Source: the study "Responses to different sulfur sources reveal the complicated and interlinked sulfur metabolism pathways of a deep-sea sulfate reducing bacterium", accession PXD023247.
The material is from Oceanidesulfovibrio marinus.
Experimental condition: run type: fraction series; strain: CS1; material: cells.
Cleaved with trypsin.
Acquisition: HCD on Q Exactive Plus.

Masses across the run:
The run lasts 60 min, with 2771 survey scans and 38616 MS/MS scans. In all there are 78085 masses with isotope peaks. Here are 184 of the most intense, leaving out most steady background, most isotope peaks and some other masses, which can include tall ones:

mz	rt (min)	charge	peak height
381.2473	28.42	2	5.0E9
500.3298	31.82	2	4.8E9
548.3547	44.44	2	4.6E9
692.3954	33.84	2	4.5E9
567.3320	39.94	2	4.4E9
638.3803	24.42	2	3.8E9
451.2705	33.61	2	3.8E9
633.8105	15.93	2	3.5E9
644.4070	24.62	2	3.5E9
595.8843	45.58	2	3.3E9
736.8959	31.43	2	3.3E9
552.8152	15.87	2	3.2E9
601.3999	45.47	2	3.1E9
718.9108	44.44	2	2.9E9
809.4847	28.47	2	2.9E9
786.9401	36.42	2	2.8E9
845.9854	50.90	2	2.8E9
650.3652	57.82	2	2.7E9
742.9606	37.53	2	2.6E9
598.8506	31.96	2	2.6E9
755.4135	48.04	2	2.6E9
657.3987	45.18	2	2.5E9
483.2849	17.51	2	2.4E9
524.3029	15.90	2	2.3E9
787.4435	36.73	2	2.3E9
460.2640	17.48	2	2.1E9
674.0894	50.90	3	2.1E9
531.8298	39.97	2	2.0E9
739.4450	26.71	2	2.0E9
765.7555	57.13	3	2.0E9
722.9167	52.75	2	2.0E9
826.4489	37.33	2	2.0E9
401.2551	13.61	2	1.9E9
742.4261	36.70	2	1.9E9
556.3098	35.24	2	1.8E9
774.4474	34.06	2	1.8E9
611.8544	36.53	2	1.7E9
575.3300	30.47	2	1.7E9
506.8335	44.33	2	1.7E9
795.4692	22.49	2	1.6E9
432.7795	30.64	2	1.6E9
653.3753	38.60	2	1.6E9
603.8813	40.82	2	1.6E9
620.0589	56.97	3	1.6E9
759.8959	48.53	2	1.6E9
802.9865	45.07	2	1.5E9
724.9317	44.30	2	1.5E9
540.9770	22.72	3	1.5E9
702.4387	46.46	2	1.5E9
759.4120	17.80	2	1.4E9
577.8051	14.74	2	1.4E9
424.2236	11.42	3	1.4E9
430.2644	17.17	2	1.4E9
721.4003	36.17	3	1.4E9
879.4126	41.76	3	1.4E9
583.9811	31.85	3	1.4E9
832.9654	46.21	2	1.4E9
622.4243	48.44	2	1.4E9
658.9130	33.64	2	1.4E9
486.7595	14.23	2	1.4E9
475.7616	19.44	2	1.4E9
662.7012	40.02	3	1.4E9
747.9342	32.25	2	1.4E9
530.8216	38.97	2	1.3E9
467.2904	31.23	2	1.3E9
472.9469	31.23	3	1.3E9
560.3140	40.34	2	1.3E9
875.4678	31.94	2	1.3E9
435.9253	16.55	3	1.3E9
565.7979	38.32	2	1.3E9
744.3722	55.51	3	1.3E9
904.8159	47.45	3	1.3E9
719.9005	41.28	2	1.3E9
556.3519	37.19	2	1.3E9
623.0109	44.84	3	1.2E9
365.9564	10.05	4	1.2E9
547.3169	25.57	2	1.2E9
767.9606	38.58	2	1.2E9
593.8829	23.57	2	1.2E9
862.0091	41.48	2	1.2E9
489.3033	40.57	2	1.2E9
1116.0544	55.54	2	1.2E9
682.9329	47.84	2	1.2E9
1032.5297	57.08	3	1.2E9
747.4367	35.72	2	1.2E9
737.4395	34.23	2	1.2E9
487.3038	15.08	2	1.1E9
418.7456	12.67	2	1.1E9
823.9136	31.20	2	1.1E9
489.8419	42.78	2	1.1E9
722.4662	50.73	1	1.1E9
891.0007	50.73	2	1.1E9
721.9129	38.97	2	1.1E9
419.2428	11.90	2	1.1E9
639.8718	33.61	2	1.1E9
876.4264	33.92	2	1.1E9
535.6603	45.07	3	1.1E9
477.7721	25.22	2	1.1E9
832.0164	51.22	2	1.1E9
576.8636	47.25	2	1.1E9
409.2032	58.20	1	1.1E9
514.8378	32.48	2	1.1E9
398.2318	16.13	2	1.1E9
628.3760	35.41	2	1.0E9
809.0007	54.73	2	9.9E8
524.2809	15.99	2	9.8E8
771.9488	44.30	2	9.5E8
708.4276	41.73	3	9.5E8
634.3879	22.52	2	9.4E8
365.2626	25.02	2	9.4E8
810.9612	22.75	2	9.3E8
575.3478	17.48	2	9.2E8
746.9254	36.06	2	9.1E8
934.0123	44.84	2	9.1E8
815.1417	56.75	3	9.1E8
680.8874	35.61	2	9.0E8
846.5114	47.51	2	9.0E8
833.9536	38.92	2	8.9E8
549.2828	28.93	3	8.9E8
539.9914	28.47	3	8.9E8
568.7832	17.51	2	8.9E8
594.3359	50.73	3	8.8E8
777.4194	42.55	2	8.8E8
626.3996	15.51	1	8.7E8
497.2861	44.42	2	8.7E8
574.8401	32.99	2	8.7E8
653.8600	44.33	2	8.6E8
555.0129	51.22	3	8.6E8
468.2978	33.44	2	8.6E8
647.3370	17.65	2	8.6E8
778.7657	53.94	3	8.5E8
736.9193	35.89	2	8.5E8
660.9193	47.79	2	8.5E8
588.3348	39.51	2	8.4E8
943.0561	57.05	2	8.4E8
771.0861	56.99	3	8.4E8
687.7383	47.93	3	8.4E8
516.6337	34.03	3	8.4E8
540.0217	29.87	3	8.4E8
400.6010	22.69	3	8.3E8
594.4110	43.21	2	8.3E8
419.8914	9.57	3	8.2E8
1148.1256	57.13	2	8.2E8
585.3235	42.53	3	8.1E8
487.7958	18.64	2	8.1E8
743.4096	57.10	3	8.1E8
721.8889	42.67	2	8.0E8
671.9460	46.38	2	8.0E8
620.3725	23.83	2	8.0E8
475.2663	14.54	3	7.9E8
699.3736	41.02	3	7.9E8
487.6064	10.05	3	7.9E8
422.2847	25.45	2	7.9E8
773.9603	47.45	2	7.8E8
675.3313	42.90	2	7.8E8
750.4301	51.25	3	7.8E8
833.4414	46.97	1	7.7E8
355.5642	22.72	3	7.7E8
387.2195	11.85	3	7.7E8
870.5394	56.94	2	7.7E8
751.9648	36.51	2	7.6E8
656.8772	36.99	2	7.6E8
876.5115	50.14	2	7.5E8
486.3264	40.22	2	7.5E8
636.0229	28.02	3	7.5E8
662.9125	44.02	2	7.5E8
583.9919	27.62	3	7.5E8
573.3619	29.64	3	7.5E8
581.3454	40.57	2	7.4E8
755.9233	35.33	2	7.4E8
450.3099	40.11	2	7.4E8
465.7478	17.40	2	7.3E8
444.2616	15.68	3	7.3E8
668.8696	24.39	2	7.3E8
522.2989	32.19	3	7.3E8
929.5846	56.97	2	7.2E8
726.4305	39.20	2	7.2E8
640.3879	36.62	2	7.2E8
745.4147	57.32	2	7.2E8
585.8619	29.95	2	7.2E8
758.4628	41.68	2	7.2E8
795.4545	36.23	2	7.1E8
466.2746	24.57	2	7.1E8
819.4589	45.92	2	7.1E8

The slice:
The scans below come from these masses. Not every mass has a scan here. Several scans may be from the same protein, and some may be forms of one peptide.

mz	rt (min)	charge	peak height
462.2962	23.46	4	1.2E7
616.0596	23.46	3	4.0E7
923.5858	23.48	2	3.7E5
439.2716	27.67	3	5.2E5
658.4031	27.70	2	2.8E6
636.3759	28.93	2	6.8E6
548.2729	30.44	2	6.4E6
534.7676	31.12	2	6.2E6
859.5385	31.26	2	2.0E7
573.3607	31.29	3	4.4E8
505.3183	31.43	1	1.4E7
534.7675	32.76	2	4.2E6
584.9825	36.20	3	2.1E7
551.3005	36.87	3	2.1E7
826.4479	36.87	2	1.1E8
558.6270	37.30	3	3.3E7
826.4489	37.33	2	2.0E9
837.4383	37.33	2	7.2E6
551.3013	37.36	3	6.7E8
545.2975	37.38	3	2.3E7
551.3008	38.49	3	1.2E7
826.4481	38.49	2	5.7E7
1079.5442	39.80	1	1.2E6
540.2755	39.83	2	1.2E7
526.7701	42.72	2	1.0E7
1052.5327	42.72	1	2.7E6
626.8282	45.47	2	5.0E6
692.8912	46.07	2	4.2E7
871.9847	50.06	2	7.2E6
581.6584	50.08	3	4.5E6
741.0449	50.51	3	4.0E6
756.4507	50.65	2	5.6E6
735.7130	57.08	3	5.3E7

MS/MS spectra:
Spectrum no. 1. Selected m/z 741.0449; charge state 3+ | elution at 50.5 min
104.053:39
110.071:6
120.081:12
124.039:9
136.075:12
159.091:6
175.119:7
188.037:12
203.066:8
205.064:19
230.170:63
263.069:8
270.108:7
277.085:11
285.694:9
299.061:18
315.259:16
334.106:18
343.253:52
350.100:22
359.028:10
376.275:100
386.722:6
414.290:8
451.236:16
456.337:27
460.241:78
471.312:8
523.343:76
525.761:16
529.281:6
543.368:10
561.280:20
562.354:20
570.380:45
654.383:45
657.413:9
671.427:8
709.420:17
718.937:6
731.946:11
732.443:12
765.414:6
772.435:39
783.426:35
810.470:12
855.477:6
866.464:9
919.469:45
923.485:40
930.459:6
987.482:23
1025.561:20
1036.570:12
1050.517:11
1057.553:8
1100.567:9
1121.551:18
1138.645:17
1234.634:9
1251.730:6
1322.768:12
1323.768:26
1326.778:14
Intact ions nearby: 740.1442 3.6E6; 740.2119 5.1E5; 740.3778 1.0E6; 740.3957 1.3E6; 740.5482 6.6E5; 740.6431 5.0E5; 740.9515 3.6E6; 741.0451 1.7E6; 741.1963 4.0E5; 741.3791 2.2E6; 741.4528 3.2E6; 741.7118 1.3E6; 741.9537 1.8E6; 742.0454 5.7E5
Ion assignments:
ion	m/z
y_1	376.275
y_2	523.343
y_3	654.383
y_4	783.426
y_5	930.459
y_6	987.482
y_7	1100.567
b_1	343.253
b_2	414.290
b_3	471.312
b_4	570.380
b_5	657.413
b_6	772.435
b_7	919.469
b_8	1050.517
b_9	1121.551
b_10	1234.634
y_4-H2O	765.414
y_5-CH4SO	866.464
y_6-CH4SO	923.485
y_7-CH4SO	1036.570
b_7-CH4SO	855.477
b_9-CH4SO	1057.553
a_1	315.259
internal SD	203.066
internal GM(+15.99)	205.064
internal DM(+15.99)	263.069
internal M(+15.99)E	277.085
internal GM(+15.99)E	334.106
internal SDM(+15.99)	350.100
immonium M	104.053
immonium F	120.081
whole tag	230.170
Rank 1: (+229.16)-IAGVSDM(+15.99)MALGM(+15.99)EMFK(+229.16)
P(correct): 99%
Other contenders: none in contention
Likely co-fragmented peptide: (+229.16)-LLSQTFWK(+229.16), charge 2, m/z 740.95; its peaks: b_2 456.337, b_3 543.368, y_2 562.354, b_4 671.427, y_3 709.420, y_4 810.470, y_6 1025.561, y_7 1138.645

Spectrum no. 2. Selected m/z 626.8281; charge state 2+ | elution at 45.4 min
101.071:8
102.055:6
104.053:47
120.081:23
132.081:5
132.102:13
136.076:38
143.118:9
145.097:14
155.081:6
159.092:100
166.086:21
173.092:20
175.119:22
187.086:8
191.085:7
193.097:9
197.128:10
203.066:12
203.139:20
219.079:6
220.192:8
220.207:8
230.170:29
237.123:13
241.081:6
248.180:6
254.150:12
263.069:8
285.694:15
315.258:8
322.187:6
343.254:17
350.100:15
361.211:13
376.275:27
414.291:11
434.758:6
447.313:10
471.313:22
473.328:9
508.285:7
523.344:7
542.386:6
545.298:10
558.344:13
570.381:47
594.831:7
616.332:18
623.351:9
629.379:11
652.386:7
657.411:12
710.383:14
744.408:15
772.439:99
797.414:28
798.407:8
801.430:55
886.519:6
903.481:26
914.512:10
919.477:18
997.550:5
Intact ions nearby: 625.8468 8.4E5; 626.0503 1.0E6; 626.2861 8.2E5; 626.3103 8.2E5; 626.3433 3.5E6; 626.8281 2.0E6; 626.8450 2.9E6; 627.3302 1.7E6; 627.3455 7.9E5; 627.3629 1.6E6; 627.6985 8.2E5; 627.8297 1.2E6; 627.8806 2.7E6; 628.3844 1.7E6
Against scan 1, the neutral mass is about 968.47 Da lighter. Shared peaks include that scan's b_1, b_2, b_3, b_4, b_5 and b_6.
Ion assignments:
ion	m/z
y_1	132.102
y_2	203.139
b_1	343.254
b_2	414.291
b_3	471.313
b_4	570.381
b_5	657.411
b_6	772.439
b_7	903.481
a_1	315.258
a_4	542.386
precursor-CH4SO(2+)	594.831
immonium M	104.053
whole tag	230.170
Rank 1: (+229.16)-IAGVSDMM(+15.99)AL
P(correct): 50%
Other contenders: (+229.16)-IAGVSDM(+15.99)MAL (45%)

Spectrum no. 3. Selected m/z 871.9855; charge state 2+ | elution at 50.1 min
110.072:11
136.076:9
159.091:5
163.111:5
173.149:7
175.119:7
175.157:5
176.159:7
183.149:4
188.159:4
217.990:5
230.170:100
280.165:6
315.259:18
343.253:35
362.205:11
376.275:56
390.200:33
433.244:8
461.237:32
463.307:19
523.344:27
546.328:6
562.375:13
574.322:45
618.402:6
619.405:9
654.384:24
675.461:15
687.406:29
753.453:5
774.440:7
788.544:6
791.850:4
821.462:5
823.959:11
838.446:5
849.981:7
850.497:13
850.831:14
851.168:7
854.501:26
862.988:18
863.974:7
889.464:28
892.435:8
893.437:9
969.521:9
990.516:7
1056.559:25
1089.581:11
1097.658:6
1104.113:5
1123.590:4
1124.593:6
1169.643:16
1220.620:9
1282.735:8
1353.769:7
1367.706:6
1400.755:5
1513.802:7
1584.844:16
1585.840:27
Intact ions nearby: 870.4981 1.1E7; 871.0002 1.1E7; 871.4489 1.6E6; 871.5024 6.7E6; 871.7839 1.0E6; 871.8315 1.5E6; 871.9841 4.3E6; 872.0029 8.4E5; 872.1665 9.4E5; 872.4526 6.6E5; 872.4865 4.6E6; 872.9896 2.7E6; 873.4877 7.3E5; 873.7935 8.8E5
Ion assignments:
ion	m/z
y_1	376.275
y_2	523.344
y_3	654.384
y_4	753.453
y_5	854.501
y_6	969.521
y_7	1056.559
y_8	1169.643
y_9	1282.735
y_10	1353.769
b_1	390.200
b_2	461.237
b_3	574.322
b_4	687.406
b_5	774.440
b_6	889.464
b_7	990.516
b_8	1089.581
b_9	1220.620
a_1	362.205
a_2	433.244
a_3	546.328
whole tag	230.170
Rank 1: (+229.16)-C(+57.02)ALLSDTVMFK(+229.16)
P(correct): 99%
Other contenders: none in contention

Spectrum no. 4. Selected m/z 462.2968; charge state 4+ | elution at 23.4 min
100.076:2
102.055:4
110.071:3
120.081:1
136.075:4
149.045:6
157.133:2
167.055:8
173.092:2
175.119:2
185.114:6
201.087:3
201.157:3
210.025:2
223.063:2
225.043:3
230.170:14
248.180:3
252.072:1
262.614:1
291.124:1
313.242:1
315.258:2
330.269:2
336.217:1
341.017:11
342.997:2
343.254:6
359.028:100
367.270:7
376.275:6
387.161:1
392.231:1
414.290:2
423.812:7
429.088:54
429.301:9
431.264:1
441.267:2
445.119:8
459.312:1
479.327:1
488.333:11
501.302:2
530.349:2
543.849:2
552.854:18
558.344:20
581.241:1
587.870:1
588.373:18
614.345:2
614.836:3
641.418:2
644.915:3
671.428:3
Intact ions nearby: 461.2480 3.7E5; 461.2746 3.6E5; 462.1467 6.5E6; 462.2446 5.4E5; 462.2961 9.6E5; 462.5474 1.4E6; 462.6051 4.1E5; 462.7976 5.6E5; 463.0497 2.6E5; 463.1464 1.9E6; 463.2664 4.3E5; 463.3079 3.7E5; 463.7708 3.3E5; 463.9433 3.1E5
Ion assignments:
ion	m/z
y_1	376.275
y_2(2+)	367.270
y_3(2+)	423.812
y_4(2+)	488.333
y_5(2+)	552.854
y_6(2+)	588.373
y_7(2+)	644.915
b_2	429.301
b_3	558.344
b_4	671.428
b_4(2+)	336.217
y_4-H2O(2+)	479.327
y_5-H2O(2+)	543.849
a_1	330.269
a_3	530.349
immonium E	102.055
whole tag	230.170
Rank 1: K(+229.16)AELAEEIK(+229.16)K(+229.16)
P(correct): 98%
Other contenders: none in contention

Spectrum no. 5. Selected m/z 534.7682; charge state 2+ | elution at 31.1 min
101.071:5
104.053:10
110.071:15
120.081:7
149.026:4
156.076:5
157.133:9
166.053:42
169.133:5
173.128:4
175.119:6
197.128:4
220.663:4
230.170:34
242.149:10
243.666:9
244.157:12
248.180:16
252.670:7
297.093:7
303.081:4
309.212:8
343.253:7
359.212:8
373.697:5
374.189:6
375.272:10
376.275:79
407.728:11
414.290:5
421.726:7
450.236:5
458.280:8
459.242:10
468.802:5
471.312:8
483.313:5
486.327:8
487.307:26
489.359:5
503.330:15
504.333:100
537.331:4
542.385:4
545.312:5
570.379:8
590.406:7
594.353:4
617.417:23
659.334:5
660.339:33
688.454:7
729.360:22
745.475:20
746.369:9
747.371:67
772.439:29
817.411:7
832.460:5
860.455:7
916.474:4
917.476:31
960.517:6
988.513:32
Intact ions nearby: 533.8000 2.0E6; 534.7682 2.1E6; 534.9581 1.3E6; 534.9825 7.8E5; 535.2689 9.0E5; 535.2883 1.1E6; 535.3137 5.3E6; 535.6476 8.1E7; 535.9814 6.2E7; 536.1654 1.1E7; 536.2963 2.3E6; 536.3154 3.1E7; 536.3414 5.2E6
Relative to scan 1, the neutral mass is about 1152.59 Da lighter. The peaks in common include scan 1's b_1, b_2, b_3, b_4 and b_6.
Ion assignments:
ion	m/z
y_1	166.053
y_2	297.093
b_1	343.253
b_2	414.290
b_3	471.312
b_4	570.379
b_6	772.439
a_4	542.385
immonium M	104.053
whole tag	230.170
Rank 1: (+229.16)-IAGVSDMM(+15.99)
P(correct): 80%
Other contenders: none in contention

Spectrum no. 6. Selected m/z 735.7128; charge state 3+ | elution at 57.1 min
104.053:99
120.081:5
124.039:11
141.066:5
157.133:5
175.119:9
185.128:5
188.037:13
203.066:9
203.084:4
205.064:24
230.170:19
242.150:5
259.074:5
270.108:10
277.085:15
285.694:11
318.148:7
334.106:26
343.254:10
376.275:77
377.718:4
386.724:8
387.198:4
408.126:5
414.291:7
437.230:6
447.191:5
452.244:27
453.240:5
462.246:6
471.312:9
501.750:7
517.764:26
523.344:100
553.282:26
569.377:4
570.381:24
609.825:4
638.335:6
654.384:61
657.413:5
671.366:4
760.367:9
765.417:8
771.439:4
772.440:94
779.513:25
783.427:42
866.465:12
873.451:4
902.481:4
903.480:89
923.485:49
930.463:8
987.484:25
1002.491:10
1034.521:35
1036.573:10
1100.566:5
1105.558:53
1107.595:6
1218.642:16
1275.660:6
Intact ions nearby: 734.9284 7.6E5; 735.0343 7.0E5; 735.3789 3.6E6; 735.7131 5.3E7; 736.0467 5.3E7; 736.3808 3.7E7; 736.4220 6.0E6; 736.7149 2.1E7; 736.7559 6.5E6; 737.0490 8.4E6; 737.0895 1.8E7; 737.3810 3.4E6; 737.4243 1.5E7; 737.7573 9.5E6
Against scan 1, the neutral mass is about 16.00 Da lighter. The peaks in common include scan 1's b_6, y_1, y_2, y_3, y_4, y_5, y_6 and y_7. Shifted by that mass: that scan's b_7 to 903.480, b_8 to 1034.521, b_9 to 1105.558, b_10 to 1218.642.
Ion assignments:
ion	m/z
y_1	376.275
y_2	523.344
y_3	654.384
y_4	783.427
y_5	930.463
y_6	987.484
y_7	1100.566
b_1	343.254
b_2	414.291
b_3	471.312
b_4	570.381
b_5	657.413
b_6	772.440
b_7	903.480
b_8	1034.521
b_9	1105.558
b_10	1218.642
b_11	1275.660
y_4-H2O	765.417
y_5-CH4SO	866.465
y_6-CH4SO	923.485
y_7-CH4SO	1036.573
internal AL-CO	157.133
internal AL	185.128
internal SD	203.066
internal MA	203.084
internal GM(+15.99)	205.064
internal ALG	242.150
internal M(+15.99)E-H2O	259.074
internal M(+15.99)E	277.085
internal LGM(+15.99)	318.148
internal SDM	334.106
internal M(+15.99)EM	408.126
internal LGM(+15.99)E	447.191
immonium M	104.053
immonium F	120.081
whole tag	230.170
Rank 1: (+229.16)-IAGVSDMMALGM(+15.99)EMFK(+229.16)
P(correct): 99%
Other contenders: none in contention

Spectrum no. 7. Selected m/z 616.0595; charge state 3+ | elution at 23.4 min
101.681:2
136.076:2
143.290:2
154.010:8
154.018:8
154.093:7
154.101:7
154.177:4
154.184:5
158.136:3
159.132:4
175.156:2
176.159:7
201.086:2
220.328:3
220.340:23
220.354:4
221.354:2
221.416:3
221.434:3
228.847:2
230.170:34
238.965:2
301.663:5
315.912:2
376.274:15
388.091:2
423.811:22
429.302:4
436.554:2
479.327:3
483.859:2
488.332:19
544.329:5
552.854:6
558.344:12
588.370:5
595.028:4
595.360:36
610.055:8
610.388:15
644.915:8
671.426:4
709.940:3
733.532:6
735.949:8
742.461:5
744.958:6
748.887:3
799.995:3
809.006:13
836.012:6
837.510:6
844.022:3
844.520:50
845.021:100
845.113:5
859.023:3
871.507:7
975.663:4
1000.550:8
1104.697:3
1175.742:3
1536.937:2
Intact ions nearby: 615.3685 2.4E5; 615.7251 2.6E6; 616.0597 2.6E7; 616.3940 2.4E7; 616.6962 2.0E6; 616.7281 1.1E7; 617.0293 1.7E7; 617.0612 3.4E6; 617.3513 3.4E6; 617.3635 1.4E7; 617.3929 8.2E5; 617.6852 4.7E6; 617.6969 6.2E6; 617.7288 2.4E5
Same neutral mass as scan 4, at another charge and at about the same time. The peaks in common include scan 4's b_3, b_4, y_1, y_3(2+), y_4(2+), y_5(2+), y_6(2+) and y_7(2+).
Ion assignments:
ion	m/z
y_1	376.274
y_2	733.532
y_3(2+)	423.811
y_4	975.663
y_4(2+)	488.332
y_5	1104.697
y_5(2+)	552.854
y_6	1175.742
y_6(2+)	588.370
y_7(2+)	644.915
y_9(2+)	744.958
b_2	429.302
b_3	558.344
b_4	671.426
b_5	742.461
b_6	871.507
b_7	1000.550
b_9(2+)	735.949
y_4-H2O(2+)	479.327
precursor-H2O(3+)	610.055
precursor-NH3(3+)	610.388
whole tag	230.170
Rank 1: K(+229.16)AELAEEIK(+229.16)K(+229.16)
P(correct): 80%
Other contenders: (+229.16)-KAELAEEIK(+229.16)K(+229.16) (20%)

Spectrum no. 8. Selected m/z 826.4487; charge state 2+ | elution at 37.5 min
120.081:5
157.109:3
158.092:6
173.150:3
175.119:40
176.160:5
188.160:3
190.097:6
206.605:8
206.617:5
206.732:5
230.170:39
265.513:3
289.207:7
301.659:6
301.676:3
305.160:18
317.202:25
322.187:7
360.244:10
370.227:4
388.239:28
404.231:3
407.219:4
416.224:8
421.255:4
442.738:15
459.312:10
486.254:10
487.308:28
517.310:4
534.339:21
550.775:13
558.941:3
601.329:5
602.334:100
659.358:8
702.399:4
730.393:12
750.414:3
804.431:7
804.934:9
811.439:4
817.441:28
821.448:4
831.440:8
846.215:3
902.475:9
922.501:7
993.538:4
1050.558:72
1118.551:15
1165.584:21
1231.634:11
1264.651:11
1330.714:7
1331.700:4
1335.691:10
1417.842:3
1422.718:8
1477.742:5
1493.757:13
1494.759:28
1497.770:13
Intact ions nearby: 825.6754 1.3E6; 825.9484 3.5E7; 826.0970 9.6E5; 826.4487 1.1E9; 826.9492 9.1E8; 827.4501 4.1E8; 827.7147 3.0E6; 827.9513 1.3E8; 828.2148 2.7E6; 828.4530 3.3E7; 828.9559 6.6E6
Ion assignments:
ion	m/z
y_1	175.119
y_2	322.187
y_3	421.255
y_4	534.339
y_6	750.414
y_7	821.448
y_8	922.501
y_9	993.538
y_10	1050.558
y_11	1165.584
y_12	1264.651
y_13	1335.691
b_1	317.202
b_2	388.239
b_3	487.308
b_4	602.334
b_5	659.358
b_6	730.393
b_7	831.440
b_8	902.475
b_10	1118.551
b_11	1231.634
b_12	1330.714
y_1-H2O	157.109
y_1-NH3	158.092
y_2-NH3	305.160
y_3-NH3	404.231
y_4-NH3	517.310
y_7-NH3	804.431
b_2-H2O	370.227
a_1	289.207
a_2	360.244
a_3	459.312
a_6	702.399
precursor-H2O(2+)	817.441
immonium F	120.081
whole tag	230.170
Rank 1: (+229.16)-SAVDGATASELVFR
P(correct): 99%
Other contenders: none in contention

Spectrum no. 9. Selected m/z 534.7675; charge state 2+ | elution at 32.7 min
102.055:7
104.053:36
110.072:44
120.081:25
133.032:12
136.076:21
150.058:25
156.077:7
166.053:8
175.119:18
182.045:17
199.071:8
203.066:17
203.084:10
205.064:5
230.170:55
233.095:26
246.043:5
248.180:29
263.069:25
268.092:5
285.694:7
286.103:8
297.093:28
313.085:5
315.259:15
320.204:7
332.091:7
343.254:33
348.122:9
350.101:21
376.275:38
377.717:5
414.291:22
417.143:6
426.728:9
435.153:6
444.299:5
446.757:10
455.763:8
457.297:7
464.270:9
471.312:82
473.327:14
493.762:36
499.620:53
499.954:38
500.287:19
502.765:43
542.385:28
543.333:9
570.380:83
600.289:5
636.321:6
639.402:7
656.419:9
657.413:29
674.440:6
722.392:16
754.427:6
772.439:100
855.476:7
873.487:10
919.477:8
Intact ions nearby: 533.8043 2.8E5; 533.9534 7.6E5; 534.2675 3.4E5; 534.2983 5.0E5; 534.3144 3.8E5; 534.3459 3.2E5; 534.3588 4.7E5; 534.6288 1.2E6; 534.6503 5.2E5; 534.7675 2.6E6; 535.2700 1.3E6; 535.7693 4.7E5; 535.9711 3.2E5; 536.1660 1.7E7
Compared with scan 6, this peptide measures about 1136.60 Da lighter. The peaks in common include scan 6's b_1, b_2, b_3, b_4, b_5 and b_6.
Ion assignments:
ion	m/z
y_1	150.058
y_2	297.093
b_1	343.254
b_2	414.291
b_3	471.312
b_4	570.380
b_5	657.413
b_6	772.439
b_7	919.477
y_2-CH4SO	233.095
y_3-CH4SO	348.122
y_4-CH4SO	435.153
b_5-H2O	639.402
b_6-H2O	754.427
b_7-CH4SO	855.476
a_1	315.259
a_4	542.385
precursor-CH4SO(2+)	502.765
internal SDM(+15.99)-H2O	332.091
internal SDM(+15.99)	350.101
immonium M	104.053
whole tag	230.170
Rank 1: (+229.16)-IAGVSDM(+15.99)M
P(correct): 99%
Other contenders: none in contention

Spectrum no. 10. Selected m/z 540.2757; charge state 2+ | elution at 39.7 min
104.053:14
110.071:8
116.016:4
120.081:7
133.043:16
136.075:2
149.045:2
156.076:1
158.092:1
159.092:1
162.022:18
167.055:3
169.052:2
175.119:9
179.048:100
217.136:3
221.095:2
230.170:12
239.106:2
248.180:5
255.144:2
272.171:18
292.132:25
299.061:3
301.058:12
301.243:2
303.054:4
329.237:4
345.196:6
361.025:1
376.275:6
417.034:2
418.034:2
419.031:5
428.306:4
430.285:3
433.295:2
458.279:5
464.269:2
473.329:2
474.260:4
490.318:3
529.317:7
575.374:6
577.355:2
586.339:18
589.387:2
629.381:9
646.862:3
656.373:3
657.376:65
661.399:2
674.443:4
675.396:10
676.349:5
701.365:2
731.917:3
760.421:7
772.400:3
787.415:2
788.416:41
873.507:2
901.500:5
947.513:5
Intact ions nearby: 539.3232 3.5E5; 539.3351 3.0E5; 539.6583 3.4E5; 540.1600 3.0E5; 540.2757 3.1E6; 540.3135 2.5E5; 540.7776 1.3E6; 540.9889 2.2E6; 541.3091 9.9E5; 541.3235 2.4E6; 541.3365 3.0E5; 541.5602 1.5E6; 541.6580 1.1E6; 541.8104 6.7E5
Ion assignments:
ion	m/z
y_1	179.048
y_2	292.132
b_1	345.196
b_2	458.279
b_3	529.317
b_4	586.339
b_5	657.376
b_6	788.416
b_7	901.500
a_2	430.285
a_5	629.381
a_6	760.421
a_7	873.507
immonium M	104.053
immonium C(cam)	133.043
whole tag	230.170
Rank 1: (+229.16)-DLAGAMLC(+57.02)
P(correct): 99%
Other contenders: none in contention

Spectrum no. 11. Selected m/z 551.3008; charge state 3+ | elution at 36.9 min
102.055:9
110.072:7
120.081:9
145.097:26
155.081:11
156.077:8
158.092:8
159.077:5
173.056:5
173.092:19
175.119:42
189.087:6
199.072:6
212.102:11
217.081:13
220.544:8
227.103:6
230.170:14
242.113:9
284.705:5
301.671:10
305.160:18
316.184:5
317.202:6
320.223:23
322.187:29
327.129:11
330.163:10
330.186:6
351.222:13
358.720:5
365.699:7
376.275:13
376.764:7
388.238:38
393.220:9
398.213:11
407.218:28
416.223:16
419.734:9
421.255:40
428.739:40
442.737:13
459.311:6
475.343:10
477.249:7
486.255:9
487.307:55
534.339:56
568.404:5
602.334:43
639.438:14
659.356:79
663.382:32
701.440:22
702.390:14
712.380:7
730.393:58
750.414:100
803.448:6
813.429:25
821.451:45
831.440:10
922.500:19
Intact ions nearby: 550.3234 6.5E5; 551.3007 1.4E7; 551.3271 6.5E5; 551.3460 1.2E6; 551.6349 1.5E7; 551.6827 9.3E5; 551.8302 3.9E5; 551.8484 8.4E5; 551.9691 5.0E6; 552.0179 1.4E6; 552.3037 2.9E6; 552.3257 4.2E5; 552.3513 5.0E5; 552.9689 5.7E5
The same neutral mass as scan 8, at another charge. Shared peaks include scan 8's b_7, y_1, y_2, y_3, y_4, y_6, y_7 and y_8.
Ion assignments:
ion	m/z
y_1	175.119
y_2	322.187
y_3	421.255
y_4	534.339
y_5	663.382
y_6	750.414
y_7	821.451
y_8	922.500
b_1	317.202
b_2	388.238
b_3	487.307
b_4	602.334
b_5	659.356
b_6	730.393
b_7	831.440
y_1-NH3	158.092
y_2-NH3	305.160
y_7-H2O	803.448
b_6-H2O	712.380
b_7-H2O	813.429
a_3	459.311
internal AT-CO	145.097
internal AT-H2O	155.081
internal AS	159.077
internal DG	173.056
internal AT	173.092
internal SE-CO	189.087
internal SE-H2O	199.072
internal SE	217.081
internal SEL	330.163
immonium E	102.055
immonium F	120.081
whole tag	230.170
Rank 1: (+229.16)-SAVDGATASELVFR
P(correct): 99%
Other contenders: none in contention

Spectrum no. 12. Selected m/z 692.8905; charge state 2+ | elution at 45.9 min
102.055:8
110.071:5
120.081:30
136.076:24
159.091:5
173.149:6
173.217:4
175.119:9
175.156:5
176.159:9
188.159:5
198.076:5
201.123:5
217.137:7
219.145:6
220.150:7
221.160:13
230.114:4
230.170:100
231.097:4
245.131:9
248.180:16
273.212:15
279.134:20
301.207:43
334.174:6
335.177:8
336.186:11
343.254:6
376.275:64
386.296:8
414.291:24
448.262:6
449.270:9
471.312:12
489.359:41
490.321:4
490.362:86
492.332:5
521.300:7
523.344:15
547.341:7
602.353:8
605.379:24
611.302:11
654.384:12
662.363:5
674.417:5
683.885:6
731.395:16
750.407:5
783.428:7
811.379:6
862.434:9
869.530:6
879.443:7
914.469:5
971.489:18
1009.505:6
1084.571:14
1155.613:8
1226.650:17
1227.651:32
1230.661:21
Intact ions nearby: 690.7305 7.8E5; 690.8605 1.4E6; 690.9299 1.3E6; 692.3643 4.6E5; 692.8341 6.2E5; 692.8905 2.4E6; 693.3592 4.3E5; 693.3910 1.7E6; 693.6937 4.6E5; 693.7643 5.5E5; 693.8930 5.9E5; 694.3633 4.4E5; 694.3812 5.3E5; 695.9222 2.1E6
Compared with scan 6, this peptide measures about 820.35 Da lighter. Shared peaks include scan 6's y_1, y_2, y_3 and y_4.
Ion assignments:
ion	m/z
y_1	376.275
y_2	523.344
y_3	654.384
y_4	783.428
y_5	914.469
y_6	971.489
y_7	1084.571
b_1	301.207
b_2	414.291
b_3	471.312
b_4	602.353
b_5	731.395
b_6	862.434
b_7	1009.505
a_1	273.212
a_2	386.296
precursor-H2O(2+)	683.885
immonium E	102.055
immonium F	120.081
whole tag	230.170
Rank 1: (+229.16)-ALGMEMFK(+229.16)
P(correct): 99%
Other contenders: none in contention

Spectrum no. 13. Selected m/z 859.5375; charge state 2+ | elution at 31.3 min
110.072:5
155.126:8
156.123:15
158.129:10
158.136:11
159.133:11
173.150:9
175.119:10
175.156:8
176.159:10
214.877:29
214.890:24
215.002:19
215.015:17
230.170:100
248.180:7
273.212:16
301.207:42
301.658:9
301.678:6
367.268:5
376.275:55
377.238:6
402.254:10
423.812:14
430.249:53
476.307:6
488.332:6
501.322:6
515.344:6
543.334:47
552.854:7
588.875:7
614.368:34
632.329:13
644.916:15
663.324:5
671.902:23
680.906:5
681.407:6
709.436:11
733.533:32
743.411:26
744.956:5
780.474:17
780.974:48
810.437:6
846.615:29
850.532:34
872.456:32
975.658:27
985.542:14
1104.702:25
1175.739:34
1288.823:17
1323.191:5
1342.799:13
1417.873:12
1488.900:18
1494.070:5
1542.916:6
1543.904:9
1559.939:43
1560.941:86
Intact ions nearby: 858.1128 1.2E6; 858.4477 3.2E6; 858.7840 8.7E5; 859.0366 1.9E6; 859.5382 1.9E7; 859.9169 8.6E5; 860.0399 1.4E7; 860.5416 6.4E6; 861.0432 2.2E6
Relative to scan 4, the neutral mass is about 128.10 Da lighter. The peaks in common include scan 4's y_1, y_4(2+), y_5(2+) and y_7(2+). Moved by the same mass: that scan's b_2 to 301.207 (b_1 here), b_3 to 430.249 (b_2 here), b_4 to 543.334 (b_3 here).
Ion assignments:
ion	m/z
y_1	376.275
y_2	733.533
y_3	846.615
y_4	975.658
y_4(2+)	488.332
y_5	1104.702
y_5(2+)	552.854
y_6	1175.739
y_7	1288.823
y_7(2+)	644.916
y_8	1417.873
y_8(2+)	709.436
b_1	301.207
b_2	430.249
b_3	543.334
b_4	614.368
b_5	743.411
b_6	872.456
b_7	985.542
b_8	1342.799
b_8(2+)	671.902
a_1	273.212
a_2	402.254
a_3	515.344
precursor-H2O(2+)	850.532
whole tag	230.170
Rank 1: (+229.16)-AELAEEIK(+229.16)K(+229.16)
P(correct): 99%
Other contenders: none in contention

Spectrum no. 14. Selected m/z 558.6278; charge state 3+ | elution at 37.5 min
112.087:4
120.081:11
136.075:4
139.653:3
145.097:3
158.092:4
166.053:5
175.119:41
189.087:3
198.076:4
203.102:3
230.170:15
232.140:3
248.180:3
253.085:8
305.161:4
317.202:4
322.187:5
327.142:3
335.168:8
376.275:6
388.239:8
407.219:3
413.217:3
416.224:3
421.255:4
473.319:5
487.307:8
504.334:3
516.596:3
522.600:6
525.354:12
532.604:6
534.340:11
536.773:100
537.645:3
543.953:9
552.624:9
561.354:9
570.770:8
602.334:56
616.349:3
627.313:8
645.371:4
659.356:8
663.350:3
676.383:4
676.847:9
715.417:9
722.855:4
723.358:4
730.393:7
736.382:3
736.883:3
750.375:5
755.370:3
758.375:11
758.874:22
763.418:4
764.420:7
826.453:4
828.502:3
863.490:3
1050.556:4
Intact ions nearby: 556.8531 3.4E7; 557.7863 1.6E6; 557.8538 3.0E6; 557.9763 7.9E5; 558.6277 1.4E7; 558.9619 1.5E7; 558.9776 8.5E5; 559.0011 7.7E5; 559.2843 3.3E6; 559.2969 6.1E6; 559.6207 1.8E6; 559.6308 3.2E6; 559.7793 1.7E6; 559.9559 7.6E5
Against scan 8, this peptide measures about 21.98 Da heavier. Recurring here: scan 8's b_3, b_4, b_5, b_6, y_1, y_2, y_3 and y_4.
Ion assignments:
ion	m/z
y_1	175.119
y_2	322.187
y_3	421.255
y_4	534.340
y_10(2+)	536.773
b_1	317.202
b_2	388.239
b_3	487.307
b_4	602.334
b_5	659.356
b_6	730.393
y_1-NH3	158.092
y_2-NH3	305.161
y_6-NH3	755.370
y_7-H2O(2+)	413.217
precursor-H2O(3+)	552.624
immonium R-NH3	112.087
immonium F	120.081
whole tag	230.170
Rank 1: (+229.16)-SAVDGATASELVFR with a sodium ion in place of a proton (+21.982 Da) (unlocalised)
P(correct): 90%
Other contenders: none in contention

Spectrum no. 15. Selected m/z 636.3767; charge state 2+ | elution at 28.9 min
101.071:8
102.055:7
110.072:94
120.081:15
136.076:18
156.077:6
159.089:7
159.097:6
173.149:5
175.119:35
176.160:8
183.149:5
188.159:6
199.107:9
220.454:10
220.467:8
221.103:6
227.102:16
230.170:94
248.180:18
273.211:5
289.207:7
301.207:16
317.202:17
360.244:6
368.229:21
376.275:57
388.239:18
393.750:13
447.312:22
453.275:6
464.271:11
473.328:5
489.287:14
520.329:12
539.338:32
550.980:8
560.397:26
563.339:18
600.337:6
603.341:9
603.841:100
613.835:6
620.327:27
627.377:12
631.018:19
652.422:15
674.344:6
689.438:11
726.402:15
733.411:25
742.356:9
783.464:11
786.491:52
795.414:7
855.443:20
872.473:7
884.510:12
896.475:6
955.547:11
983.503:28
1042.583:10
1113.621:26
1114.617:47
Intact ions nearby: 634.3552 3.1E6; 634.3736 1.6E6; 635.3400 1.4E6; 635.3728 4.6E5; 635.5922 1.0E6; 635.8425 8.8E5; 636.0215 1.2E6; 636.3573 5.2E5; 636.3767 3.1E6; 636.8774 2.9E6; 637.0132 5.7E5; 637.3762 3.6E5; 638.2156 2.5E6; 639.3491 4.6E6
Ion assignments:
ion	m/z
y_1	376.275
y_2	539.338
y_3	652.422
y_4	783.464
y_5	884.510
y_6	955.547
b_1	317.202
b_2	388.239
b_3	489.287
b_4	620.327
b_5	733.411
b_6	896.475
a_1	289.207
a_2	360.244
immonium Y	136.076
whole tag	230.170
Rank 1: (+229.16)-SATMIYK(+229.16)
P(correct): 99%
Other contenders: none in contention

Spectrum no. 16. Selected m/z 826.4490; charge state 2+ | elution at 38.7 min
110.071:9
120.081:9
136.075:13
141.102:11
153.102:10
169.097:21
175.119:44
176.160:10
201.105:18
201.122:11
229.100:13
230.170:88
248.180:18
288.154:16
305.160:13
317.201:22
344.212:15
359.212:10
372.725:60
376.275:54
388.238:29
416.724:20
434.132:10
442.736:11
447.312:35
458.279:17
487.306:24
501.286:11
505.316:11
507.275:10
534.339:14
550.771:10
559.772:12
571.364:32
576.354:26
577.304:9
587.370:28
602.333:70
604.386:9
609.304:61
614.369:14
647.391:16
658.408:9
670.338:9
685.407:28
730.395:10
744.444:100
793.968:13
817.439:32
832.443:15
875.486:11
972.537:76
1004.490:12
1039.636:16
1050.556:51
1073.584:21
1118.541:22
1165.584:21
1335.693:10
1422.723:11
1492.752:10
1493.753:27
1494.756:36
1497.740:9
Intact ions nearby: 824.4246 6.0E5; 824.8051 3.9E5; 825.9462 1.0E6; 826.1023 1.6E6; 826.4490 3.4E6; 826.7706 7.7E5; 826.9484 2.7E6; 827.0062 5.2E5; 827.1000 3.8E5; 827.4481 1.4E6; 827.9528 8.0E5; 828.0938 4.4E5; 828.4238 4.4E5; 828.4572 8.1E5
The same precursor as scan 8. Shared peaks include scan 8's b_4, b_6, b_10, y_1, y_4, y_10, y_11 and y_13.
Ion assignments:
ion	m/z
y_1	175.119
y_4	534.339
y_10	1050.556
y_11	1165.584
y_13	1335.693
b_1	317.201
b_2	388.238
b_3	487.306
b_4	602.333
b_6	730.395
b_10	1118.541
y_2-NH3	305.160
precursor-H2O(2+)	817.439
immonium F	120.081
whole tag	230.170
Rank 1: (+229.16)-SAVDGATASELVFR
P(correct): 99%
Other contenders: none in contention
Likely co-fragmented peptide: (+229.16)-EVLNM(+15.99)GDNVSVTPMPAEAK(+229.16), charge 3, m/z 826.10; its peaks: y_1 376.275, y_2 447.312, b_2 458.279, b_3 571.364, y_3 576.354, y_4 647.391, b_4 685.407, y_5 744.444, b_5 832.443, y_6 875.486, y_7 972.537, b_7 1004.490, y_8 1073.584

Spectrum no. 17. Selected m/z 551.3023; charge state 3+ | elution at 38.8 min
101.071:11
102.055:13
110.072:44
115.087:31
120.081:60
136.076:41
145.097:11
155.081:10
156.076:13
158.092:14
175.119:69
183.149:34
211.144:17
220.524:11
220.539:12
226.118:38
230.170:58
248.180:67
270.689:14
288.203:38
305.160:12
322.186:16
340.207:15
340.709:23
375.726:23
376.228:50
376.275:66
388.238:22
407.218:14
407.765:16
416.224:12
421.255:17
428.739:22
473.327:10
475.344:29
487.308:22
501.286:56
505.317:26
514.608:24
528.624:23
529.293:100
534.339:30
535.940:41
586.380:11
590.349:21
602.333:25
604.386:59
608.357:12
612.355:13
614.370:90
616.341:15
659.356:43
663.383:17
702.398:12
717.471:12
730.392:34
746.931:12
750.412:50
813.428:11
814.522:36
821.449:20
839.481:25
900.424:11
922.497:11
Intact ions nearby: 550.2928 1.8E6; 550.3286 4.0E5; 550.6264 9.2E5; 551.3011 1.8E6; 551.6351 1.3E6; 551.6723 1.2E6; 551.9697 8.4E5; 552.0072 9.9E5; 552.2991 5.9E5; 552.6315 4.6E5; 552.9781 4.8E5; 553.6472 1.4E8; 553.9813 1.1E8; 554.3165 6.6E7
Same neutral mass as scan 16, in a different charge state and at about the same time. Shared peaks include scan 16's b_2, b_3, b_4, b_6, y_1 and y_4.
Ion assignments:
ion	m/z
y_1	175.119
y_2	322.186
y_3	421.255
y_4	534.339
y_5	663.383
y_6	750.412
y_7	821.449
y_8	922.497
b_2	388.238
b_3	487.308
b_4	602.333
b_5	659.356
b_6	730.392
y_1-NH3	158.092
y_2-NH3	305.160
b_7-H2O	813.428
a_6	702.398
immonium E	102.055
immonium F	120.081
whole tag	230.170
Rank 1: (+229.16)-SAVDGATASELVFR
P(correct): 99%
Other contenders: none in contention

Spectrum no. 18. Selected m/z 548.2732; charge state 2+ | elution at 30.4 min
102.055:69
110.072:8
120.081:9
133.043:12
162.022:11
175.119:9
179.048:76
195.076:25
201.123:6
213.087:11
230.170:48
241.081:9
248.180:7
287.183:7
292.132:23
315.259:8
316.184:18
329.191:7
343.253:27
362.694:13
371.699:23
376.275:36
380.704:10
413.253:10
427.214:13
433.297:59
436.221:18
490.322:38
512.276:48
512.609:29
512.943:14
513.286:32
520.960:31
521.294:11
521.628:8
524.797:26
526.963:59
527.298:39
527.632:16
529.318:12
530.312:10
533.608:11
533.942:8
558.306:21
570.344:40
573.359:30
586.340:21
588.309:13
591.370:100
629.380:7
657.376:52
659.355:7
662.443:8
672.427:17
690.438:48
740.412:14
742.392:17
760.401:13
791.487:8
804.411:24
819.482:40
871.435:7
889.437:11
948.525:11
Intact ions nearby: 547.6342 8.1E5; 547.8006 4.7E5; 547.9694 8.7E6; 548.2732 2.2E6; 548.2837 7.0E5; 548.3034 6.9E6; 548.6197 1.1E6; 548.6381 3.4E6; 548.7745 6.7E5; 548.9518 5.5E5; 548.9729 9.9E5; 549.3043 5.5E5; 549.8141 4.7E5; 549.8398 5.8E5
Against scan 10, this peptide measures about 15.99 Da heavier. The peaks in common include that scan's b_3, b_4, b_5, y_1 and y_2. Shifted by that mass: that scan's b_6 to 804.411.
Ion assignments:
ion	m/z
y_1	179.048
y_2	292.132
b_3	529.318
b_4	586.340
b_5	657.376
b_6	804.411
b_6-CH4SO	740.412
a_5	629.380
immonium C(cam)	133.043
whole tag	230.170
Rank 1: (+229.16)-DLAGAM(+15.99)LC(+57.02)
P(correct): 70%
Other contenders: none in contention

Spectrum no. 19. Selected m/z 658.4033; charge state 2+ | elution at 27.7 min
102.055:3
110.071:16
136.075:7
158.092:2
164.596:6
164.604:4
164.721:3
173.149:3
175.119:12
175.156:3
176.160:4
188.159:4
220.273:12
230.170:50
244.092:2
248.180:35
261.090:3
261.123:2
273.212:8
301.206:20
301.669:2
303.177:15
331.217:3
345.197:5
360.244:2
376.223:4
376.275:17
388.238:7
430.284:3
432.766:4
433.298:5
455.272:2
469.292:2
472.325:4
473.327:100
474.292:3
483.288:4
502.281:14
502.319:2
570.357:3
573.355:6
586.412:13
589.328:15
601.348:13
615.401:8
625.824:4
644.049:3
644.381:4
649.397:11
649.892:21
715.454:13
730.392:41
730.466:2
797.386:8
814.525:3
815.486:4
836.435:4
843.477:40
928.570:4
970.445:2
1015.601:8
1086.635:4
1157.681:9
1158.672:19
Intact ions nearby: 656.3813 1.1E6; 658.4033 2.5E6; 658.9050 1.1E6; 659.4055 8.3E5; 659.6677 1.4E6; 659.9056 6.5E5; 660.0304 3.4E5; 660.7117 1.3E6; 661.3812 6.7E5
Ion assignments:
ion	m/z
y_1	376.275
y_2	473.327
y_3	586.412
y_4	715.454
y_5	814.525
y_6	928.570
y_7	1015.601
b_1	301.206
b_2	388.238
b_3	502.281
b_4	601.348
b_5	730.392
b_6	843.477
a_1	273.212
a_2	360.244
a_3	474.292
a_4	573.355
a_6	815.486
precursor-H2O(2+)	649.397
precursor-NH3(2+)	649.892
immonium E	102.055
whole tag	230.170
Rank 1: (+229.16)-ASNVEIPK(+229.16)
P(correct): 99%
Other contenders: none in contention

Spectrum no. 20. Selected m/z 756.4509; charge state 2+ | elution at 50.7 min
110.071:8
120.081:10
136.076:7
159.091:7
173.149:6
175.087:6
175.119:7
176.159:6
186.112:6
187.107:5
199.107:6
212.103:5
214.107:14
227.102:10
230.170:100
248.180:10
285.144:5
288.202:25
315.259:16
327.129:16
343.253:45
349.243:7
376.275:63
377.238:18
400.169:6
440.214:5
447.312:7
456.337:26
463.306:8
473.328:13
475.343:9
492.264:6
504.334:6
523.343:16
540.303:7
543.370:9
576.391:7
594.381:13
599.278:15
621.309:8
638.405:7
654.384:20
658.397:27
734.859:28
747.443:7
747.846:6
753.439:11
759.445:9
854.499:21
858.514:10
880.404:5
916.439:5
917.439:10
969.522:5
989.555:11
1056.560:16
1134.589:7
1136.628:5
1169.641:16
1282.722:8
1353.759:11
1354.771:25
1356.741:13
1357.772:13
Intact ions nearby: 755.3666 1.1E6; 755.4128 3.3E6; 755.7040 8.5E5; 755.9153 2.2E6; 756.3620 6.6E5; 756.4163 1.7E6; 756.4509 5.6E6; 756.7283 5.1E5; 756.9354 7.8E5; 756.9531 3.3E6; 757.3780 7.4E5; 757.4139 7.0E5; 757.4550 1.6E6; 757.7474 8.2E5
Compared with scan 3, this peptide measures about 231.07 Da lighter. The peaks in common include that scan's y_1, y_2, y_3, y_5, y_6, y_7 and y_8. Shifted by that mass: that scan's b_3 to 343.253 (b_1 here), b_4 to 456.337 (b_2 here), b_5 to 543.370 (b_3 here), b_6 to 658.397 (b_4 here), b_7 to 759.445 (b_5 here).
Ion assignments:
ion	m/z
y_1	376.275
y_2	523.343
y_3	654.384
y_5	854.499
y_6	969.522
y_7	1056.560
y_8	1169.641
b_1	343.253
b_2	456.337
b_3	543.370
b_4	658.397
b_5	759.445
b_6	858.514
b_7	989.555
b_8	1136.628
a_1	315.259
precursor-H2O(2+)	747.443
immonium F	120.081
whole tag	230.170
Rank 1: (+229.16)-LLSDTVMFK(+229.16)
P(correct): 99%
Other contenders: none in contention

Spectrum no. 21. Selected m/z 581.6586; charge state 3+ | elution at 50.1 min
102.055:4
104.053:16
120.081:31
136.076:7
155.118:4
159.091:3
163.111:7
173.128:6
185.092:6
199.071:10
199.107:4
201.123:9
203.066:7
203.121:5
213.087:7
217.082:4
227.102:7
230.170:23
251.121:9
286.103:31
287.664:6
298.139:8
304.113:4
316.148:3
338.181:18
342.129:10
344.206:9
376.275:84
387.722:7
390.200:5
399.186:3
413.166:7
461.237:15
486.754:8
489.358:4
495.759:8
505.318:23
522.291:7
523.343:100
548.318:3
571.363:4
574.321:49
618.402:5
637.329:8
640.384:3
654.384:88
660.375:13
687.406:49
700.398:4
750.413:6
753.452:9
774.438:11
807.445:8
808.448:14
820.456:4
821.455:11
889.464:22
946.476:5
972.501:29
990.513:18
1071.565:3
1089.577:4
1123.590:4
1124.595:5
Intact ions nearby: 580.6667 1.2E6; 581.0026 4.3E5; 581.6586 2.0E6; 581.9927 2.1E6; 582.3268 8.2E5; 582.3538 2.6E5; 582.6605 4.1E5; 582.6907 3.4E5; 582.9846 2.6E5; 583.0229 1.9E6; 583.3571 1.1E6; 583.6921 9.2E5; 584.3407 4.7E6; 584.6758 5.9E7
Same neutral mass as scan 3, at another charge and at about the same time. Recurring here: that scan's b_5, b_6, b_7, b_8, y_1, y_2, y_3 and y_4.
Ion assignments:
ion	m/z
y_1	376.275
y_2	523.343
y_3	654.384
y_4	753.452
b_1	390.200
b_2	461.237
b_3	574.321
b_4	687.406
b_5	774.438
b_6	889.464
b_7	990.513
b_8	1089.577
b_7-H2O	972.501
b_8-H2O	1071.565
internal LS-CO	173.128
internal DT-H2O	199.071
internal LS	201.123
internal SD	203.066
internal DT	217.082
internal SDT-H2O	286.103
internal LSD-H2O	298.139
internal SDT	304.113
internal LSD	316.148
immonium M	104.053
immonium F	120.081
whole tag	230.170
Rank 1: (+229.16)-C(+57.02)ALLSDTVMFK(+229.16)
P(correct): 99%
Other contenders: none in contention

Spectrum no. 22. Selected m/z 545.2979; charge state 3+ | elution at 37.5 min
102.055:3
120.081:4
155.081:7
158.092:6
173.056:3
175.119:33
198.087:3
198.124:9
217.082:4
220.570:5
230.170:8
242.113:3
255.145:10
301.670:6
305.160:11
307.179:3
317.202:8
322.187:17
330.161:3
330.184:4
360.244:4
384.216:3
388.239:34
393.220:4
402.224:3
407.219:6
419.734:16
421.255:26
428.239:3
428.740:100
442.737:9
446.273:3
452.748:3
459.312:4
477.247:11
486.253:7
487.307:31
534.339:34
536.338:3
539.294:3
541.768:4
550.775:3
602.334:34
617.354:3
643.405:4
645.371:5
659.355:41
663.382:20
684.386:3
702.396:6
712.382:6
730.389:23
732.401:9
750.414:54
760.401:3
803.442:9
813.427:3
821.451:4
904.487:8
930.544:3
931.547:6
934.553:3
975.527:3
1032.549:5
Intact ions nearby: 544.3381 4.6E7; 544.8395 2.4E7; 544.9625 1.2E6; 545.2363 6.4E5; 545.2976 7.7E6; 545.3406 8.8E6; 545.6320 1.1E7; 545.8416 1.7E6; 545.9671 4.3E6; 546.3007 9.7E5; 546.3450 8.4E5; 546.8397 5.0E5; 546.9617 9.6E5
Relative to scan 11, this peptide measures about 18.01 Da lighter. Recurring here: scan 11's b_6, y_1, y_2, y_3, y_4, y_5, y_6 and y_7. Shifted by that mass: scan 11's b_7 to 813.427, y_8 to 904.487.
Ion assignments:
ion	m/z
y_1	175.119
y_2	322.187
y_3	421.255
y_4	534.339
y_5	663.382
y_6	750.414
y_7	821.451
y_8	904.487
y_8(2+)	452.748
y_9	975.527
y_10	1032.549
b_1	317.202
b_2	388.239
b_3	487.307
b_4	602.334
b_5	659.355
b_6	730.389
b_7	813.427
y_1-NH3	158.092
y_2-NH3	305.160
y_5-H2O	645.371
y_6-H2O	732.401
y_7-H2O	803.442
y_7-H2O(2+)	402.224
b_6-H2O	712.382
a_2	360.244
a_3	459.312
a_6	702.396
precursor-H2O(3+)	539.294
internal AT(-18.01)	155.081
internal DG	173.056
internal SE	217.082
internal T(-18.01)AS	242.113
immonium E	102.055
immonium F	120.081
whole tag	230.170
Rank 1: (+229.16)-SAVDGAT(-18.01)ASELVFR
P(correct): 90%
Other contenders: none in contention

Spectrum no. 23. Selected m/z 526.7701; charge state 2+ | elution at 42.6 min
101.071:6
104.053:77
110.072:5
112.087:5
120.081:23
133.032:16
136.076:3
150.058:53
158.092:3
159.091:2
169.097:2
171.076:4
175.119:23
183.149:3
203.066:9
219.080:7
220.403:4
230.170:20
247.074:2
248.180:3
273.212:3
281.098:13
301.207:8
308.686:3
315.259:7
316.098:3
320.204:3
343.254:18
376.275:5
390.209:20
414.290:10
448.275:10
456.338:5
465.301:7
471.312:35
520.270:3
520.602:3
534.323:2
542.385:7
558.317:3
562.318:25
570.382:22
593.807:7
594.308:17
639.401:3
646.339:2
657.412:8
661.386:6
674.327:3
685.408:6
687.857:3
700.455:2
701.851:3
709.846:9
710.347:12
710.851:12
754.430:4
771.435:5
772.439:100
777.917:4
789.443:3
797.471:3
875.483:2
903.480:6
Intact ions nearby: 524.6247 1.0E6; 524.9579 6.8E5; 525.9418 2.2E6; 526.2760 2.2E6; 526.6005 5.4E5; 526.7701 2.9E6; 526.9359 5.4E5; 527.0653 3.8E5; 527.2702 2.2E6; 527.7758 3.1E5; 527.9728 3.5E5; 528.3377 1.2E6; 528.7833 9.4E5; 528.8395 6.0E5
Relative to scan 9, this peptide measures about 15.99 Da lighter. The peaks in common include scan 9's b_1, b_2, b_3, b_4, b_5, b_6 and y_1. Shifted by that mass: that scan's b_7 to 903.480, y_2 to 281.098.
Ion assignments:
ion	m/z
y_1	150.058
y_2	281.098
b_1	343.254
b_2	414.290
b_3	471.312
b_4	570.382
b_5	657.412
b_6	772.439
b_7	903.480
b_5-H2O	639.401
b_6-H2O	754.430
a_1	315.259
a_4	542.385
a_7	875.483
internal SD	203.066
internal DM-CO	219.080
internal DM	247.074
immonium M	104.053
whole tag	230.170
Rank 1: (+229.16)-IAGVSDMM
P(correct): 99%
Other contenders: none in contention

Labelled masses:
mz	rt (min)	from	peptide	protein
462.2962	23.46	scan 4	K(+229.16)AELAEEIK(+229.16)K(+229.16)	inorganic diphosphatase (A0A6M4XCM7)
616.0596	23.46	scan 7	K(+229.16)AELAEEIK(+229.16)K(+229.16) (site uncertain)	inorganic diphosphatase (A0A6M4XCM7)
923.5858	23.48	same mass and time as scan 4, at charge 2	K(+229.16)AELAEEIK(+229.16)K(+229.16)	inorganic diphosphatase (A0A6M4XCM7)
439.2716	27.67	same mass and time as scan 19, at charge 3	(+229.16)-ASNVEIPK(+229.16)	inorganic diphosphatase (A0A6M4XCM7)
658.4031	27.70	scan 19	(+229.16)-ASNVEIPK(+229.16)	inorganic diphosphatase (A0A6M4XCM7)
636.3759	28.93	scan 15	(+229.16)-SATMIYK(+229.16)	inorganic diphosphatase (A0A6M4XCM7)
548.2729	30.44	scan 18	(+229.16)-DLAGAM(+15.99)LC(+57.02) (uncertain)	inorganic diphosphatase (A0A6M4XCM7), if the peptide is right
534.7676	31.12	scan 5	(+229.16)-IAGVSDMM(+15.99) (uncertain)	inorganic diphosphatase (A0A6M4XCM7), if the peptide is right
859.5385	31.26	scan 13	(+229.16)-AELAEEIK(+229.16)K(+229.16)	inorganic diphosphatase (A0A6M4XCM7)
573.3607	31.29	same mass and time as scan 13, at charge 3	(+229.16)-AELAEEIK(+229.16)K(+229.16)	inorganic diphosphatase (A0A6M4XCM7)
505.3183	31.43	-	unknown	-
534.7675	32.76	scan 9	(+229.16)-IAGVSDM(+15.99)M	inorganic diphosphatase (A0A6M4XCM7)
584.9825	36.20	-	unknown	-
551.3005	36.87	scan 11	(+229.16)-SAVDGATASELVFR	inorganic diphosphatase (A0A6M4XCM7)
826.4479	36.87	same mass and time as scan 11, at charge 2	(+229.16)-SAVDGATASELVFR	inorganic diphosphatase (A0A6M4XCM7)
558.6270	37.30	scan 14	(+229.16)-SAVDGATASELVFR with a sodium ion in place of a proton (+21.982 Da) (unlocalised)	inorganic diphosphatase (A0A6M4XCM7)
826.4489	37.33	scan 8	(+229.16)-SAVDGATASELVFR	inorganic diphosphatase (A0A6M4XCM7)
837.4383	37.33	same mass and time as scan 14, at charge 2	(+229.16)-SAVDGATASELVFR and a sodium ion in place of a proton (+21.982 Da), position not fixed by the fragments	inorganic diphosphatase (A0A6M4XCM7)
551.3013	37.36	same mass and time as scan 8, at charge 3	(+229.16)-SAVDGATASELVFR	inorganic diphosphatase (A0A6M4XCM7)
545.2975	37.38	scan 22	(+229.16)-SAVDGAT(-18.01)ASELVFR	inorganic diphosphatase (A0A6M4XCM7)
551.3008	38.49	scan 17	(+229.16)-SAVDGATASELVFR	inorganic diphosphatase (A0A6M4XCM7)
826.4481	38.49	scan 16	(+229.16)-SAVDGATASELVFR	inorganic diphosphatase (A0A6M4XCM7)
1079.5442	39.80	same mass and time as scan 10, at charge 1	(+229.16)-DLAGAMLC(+57.02)	inorganic diphosphatase (A0A6M4XCM7)
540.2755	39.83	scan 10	(+229.16)-DLAGAMLC(+57.02)	inorganic diphosphatase (A0A6M4XCM7)
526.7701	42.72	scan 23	(+229.16)-IAGVSDMM	inorganic diphosphatase (A0A6M4XCM7)
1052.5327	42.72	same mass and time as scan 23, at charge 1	(+229.16)-IAGVSDMM	inorganic diphosphatase (A0A6M4XCM7)
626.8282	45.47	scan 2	(+229.16)-IAGVSDMM(+15.99)AL (site uncertain)	inorganic diphosphatase (A0A6M4XCM7)
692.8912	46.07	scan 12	(+229.16)-ALGMEMFK(+229.16)	inorganic diphosphatase (A0A6M4XCM7)
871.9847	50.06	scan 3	(+229.16)-C(+57.02)ALLSDTVMFK(+229.16)	inorganic diphosphatase (A0A6M4XCM7)
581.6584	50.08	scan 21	(+229.16)-C(+57.02)ALLSDTVMFK(+229.16)	inorganic diphosphatase (A0A6M4XCM7)
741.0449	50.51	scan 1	(+229.16)-IAGVSDM(+15.99)MALGM(+15.99)EMFK(+229.16)	inorganic diphosphatase (A0A6M4XCM7)
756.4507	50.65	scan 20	(+229.16)-LLSDTVMFK(+229.16)	inorganic diphosphatase (A0A6M4XCM7)
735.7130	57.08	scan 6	(+229.16)-IAGVSDMMALGM(+15.99)EMFK(+229.16)	inorganic diphosphatase (A0A6M4XCM7)

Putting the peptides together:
- Scans 1, 2, 3, 4, 6, 7, 8, 9, 10, 11, 12, 13, 14, 15, 16, 17, 19, 20, 21, 22 and 23: 12 peptides of inorganic diphosphatase (DQK91_20870, A0A6M4XCM7). These scans cover residues 116-122, 126-151, 169-184, 187-200 and 229-238 of its 306 residues. Scans 5 and 18 may belong here too.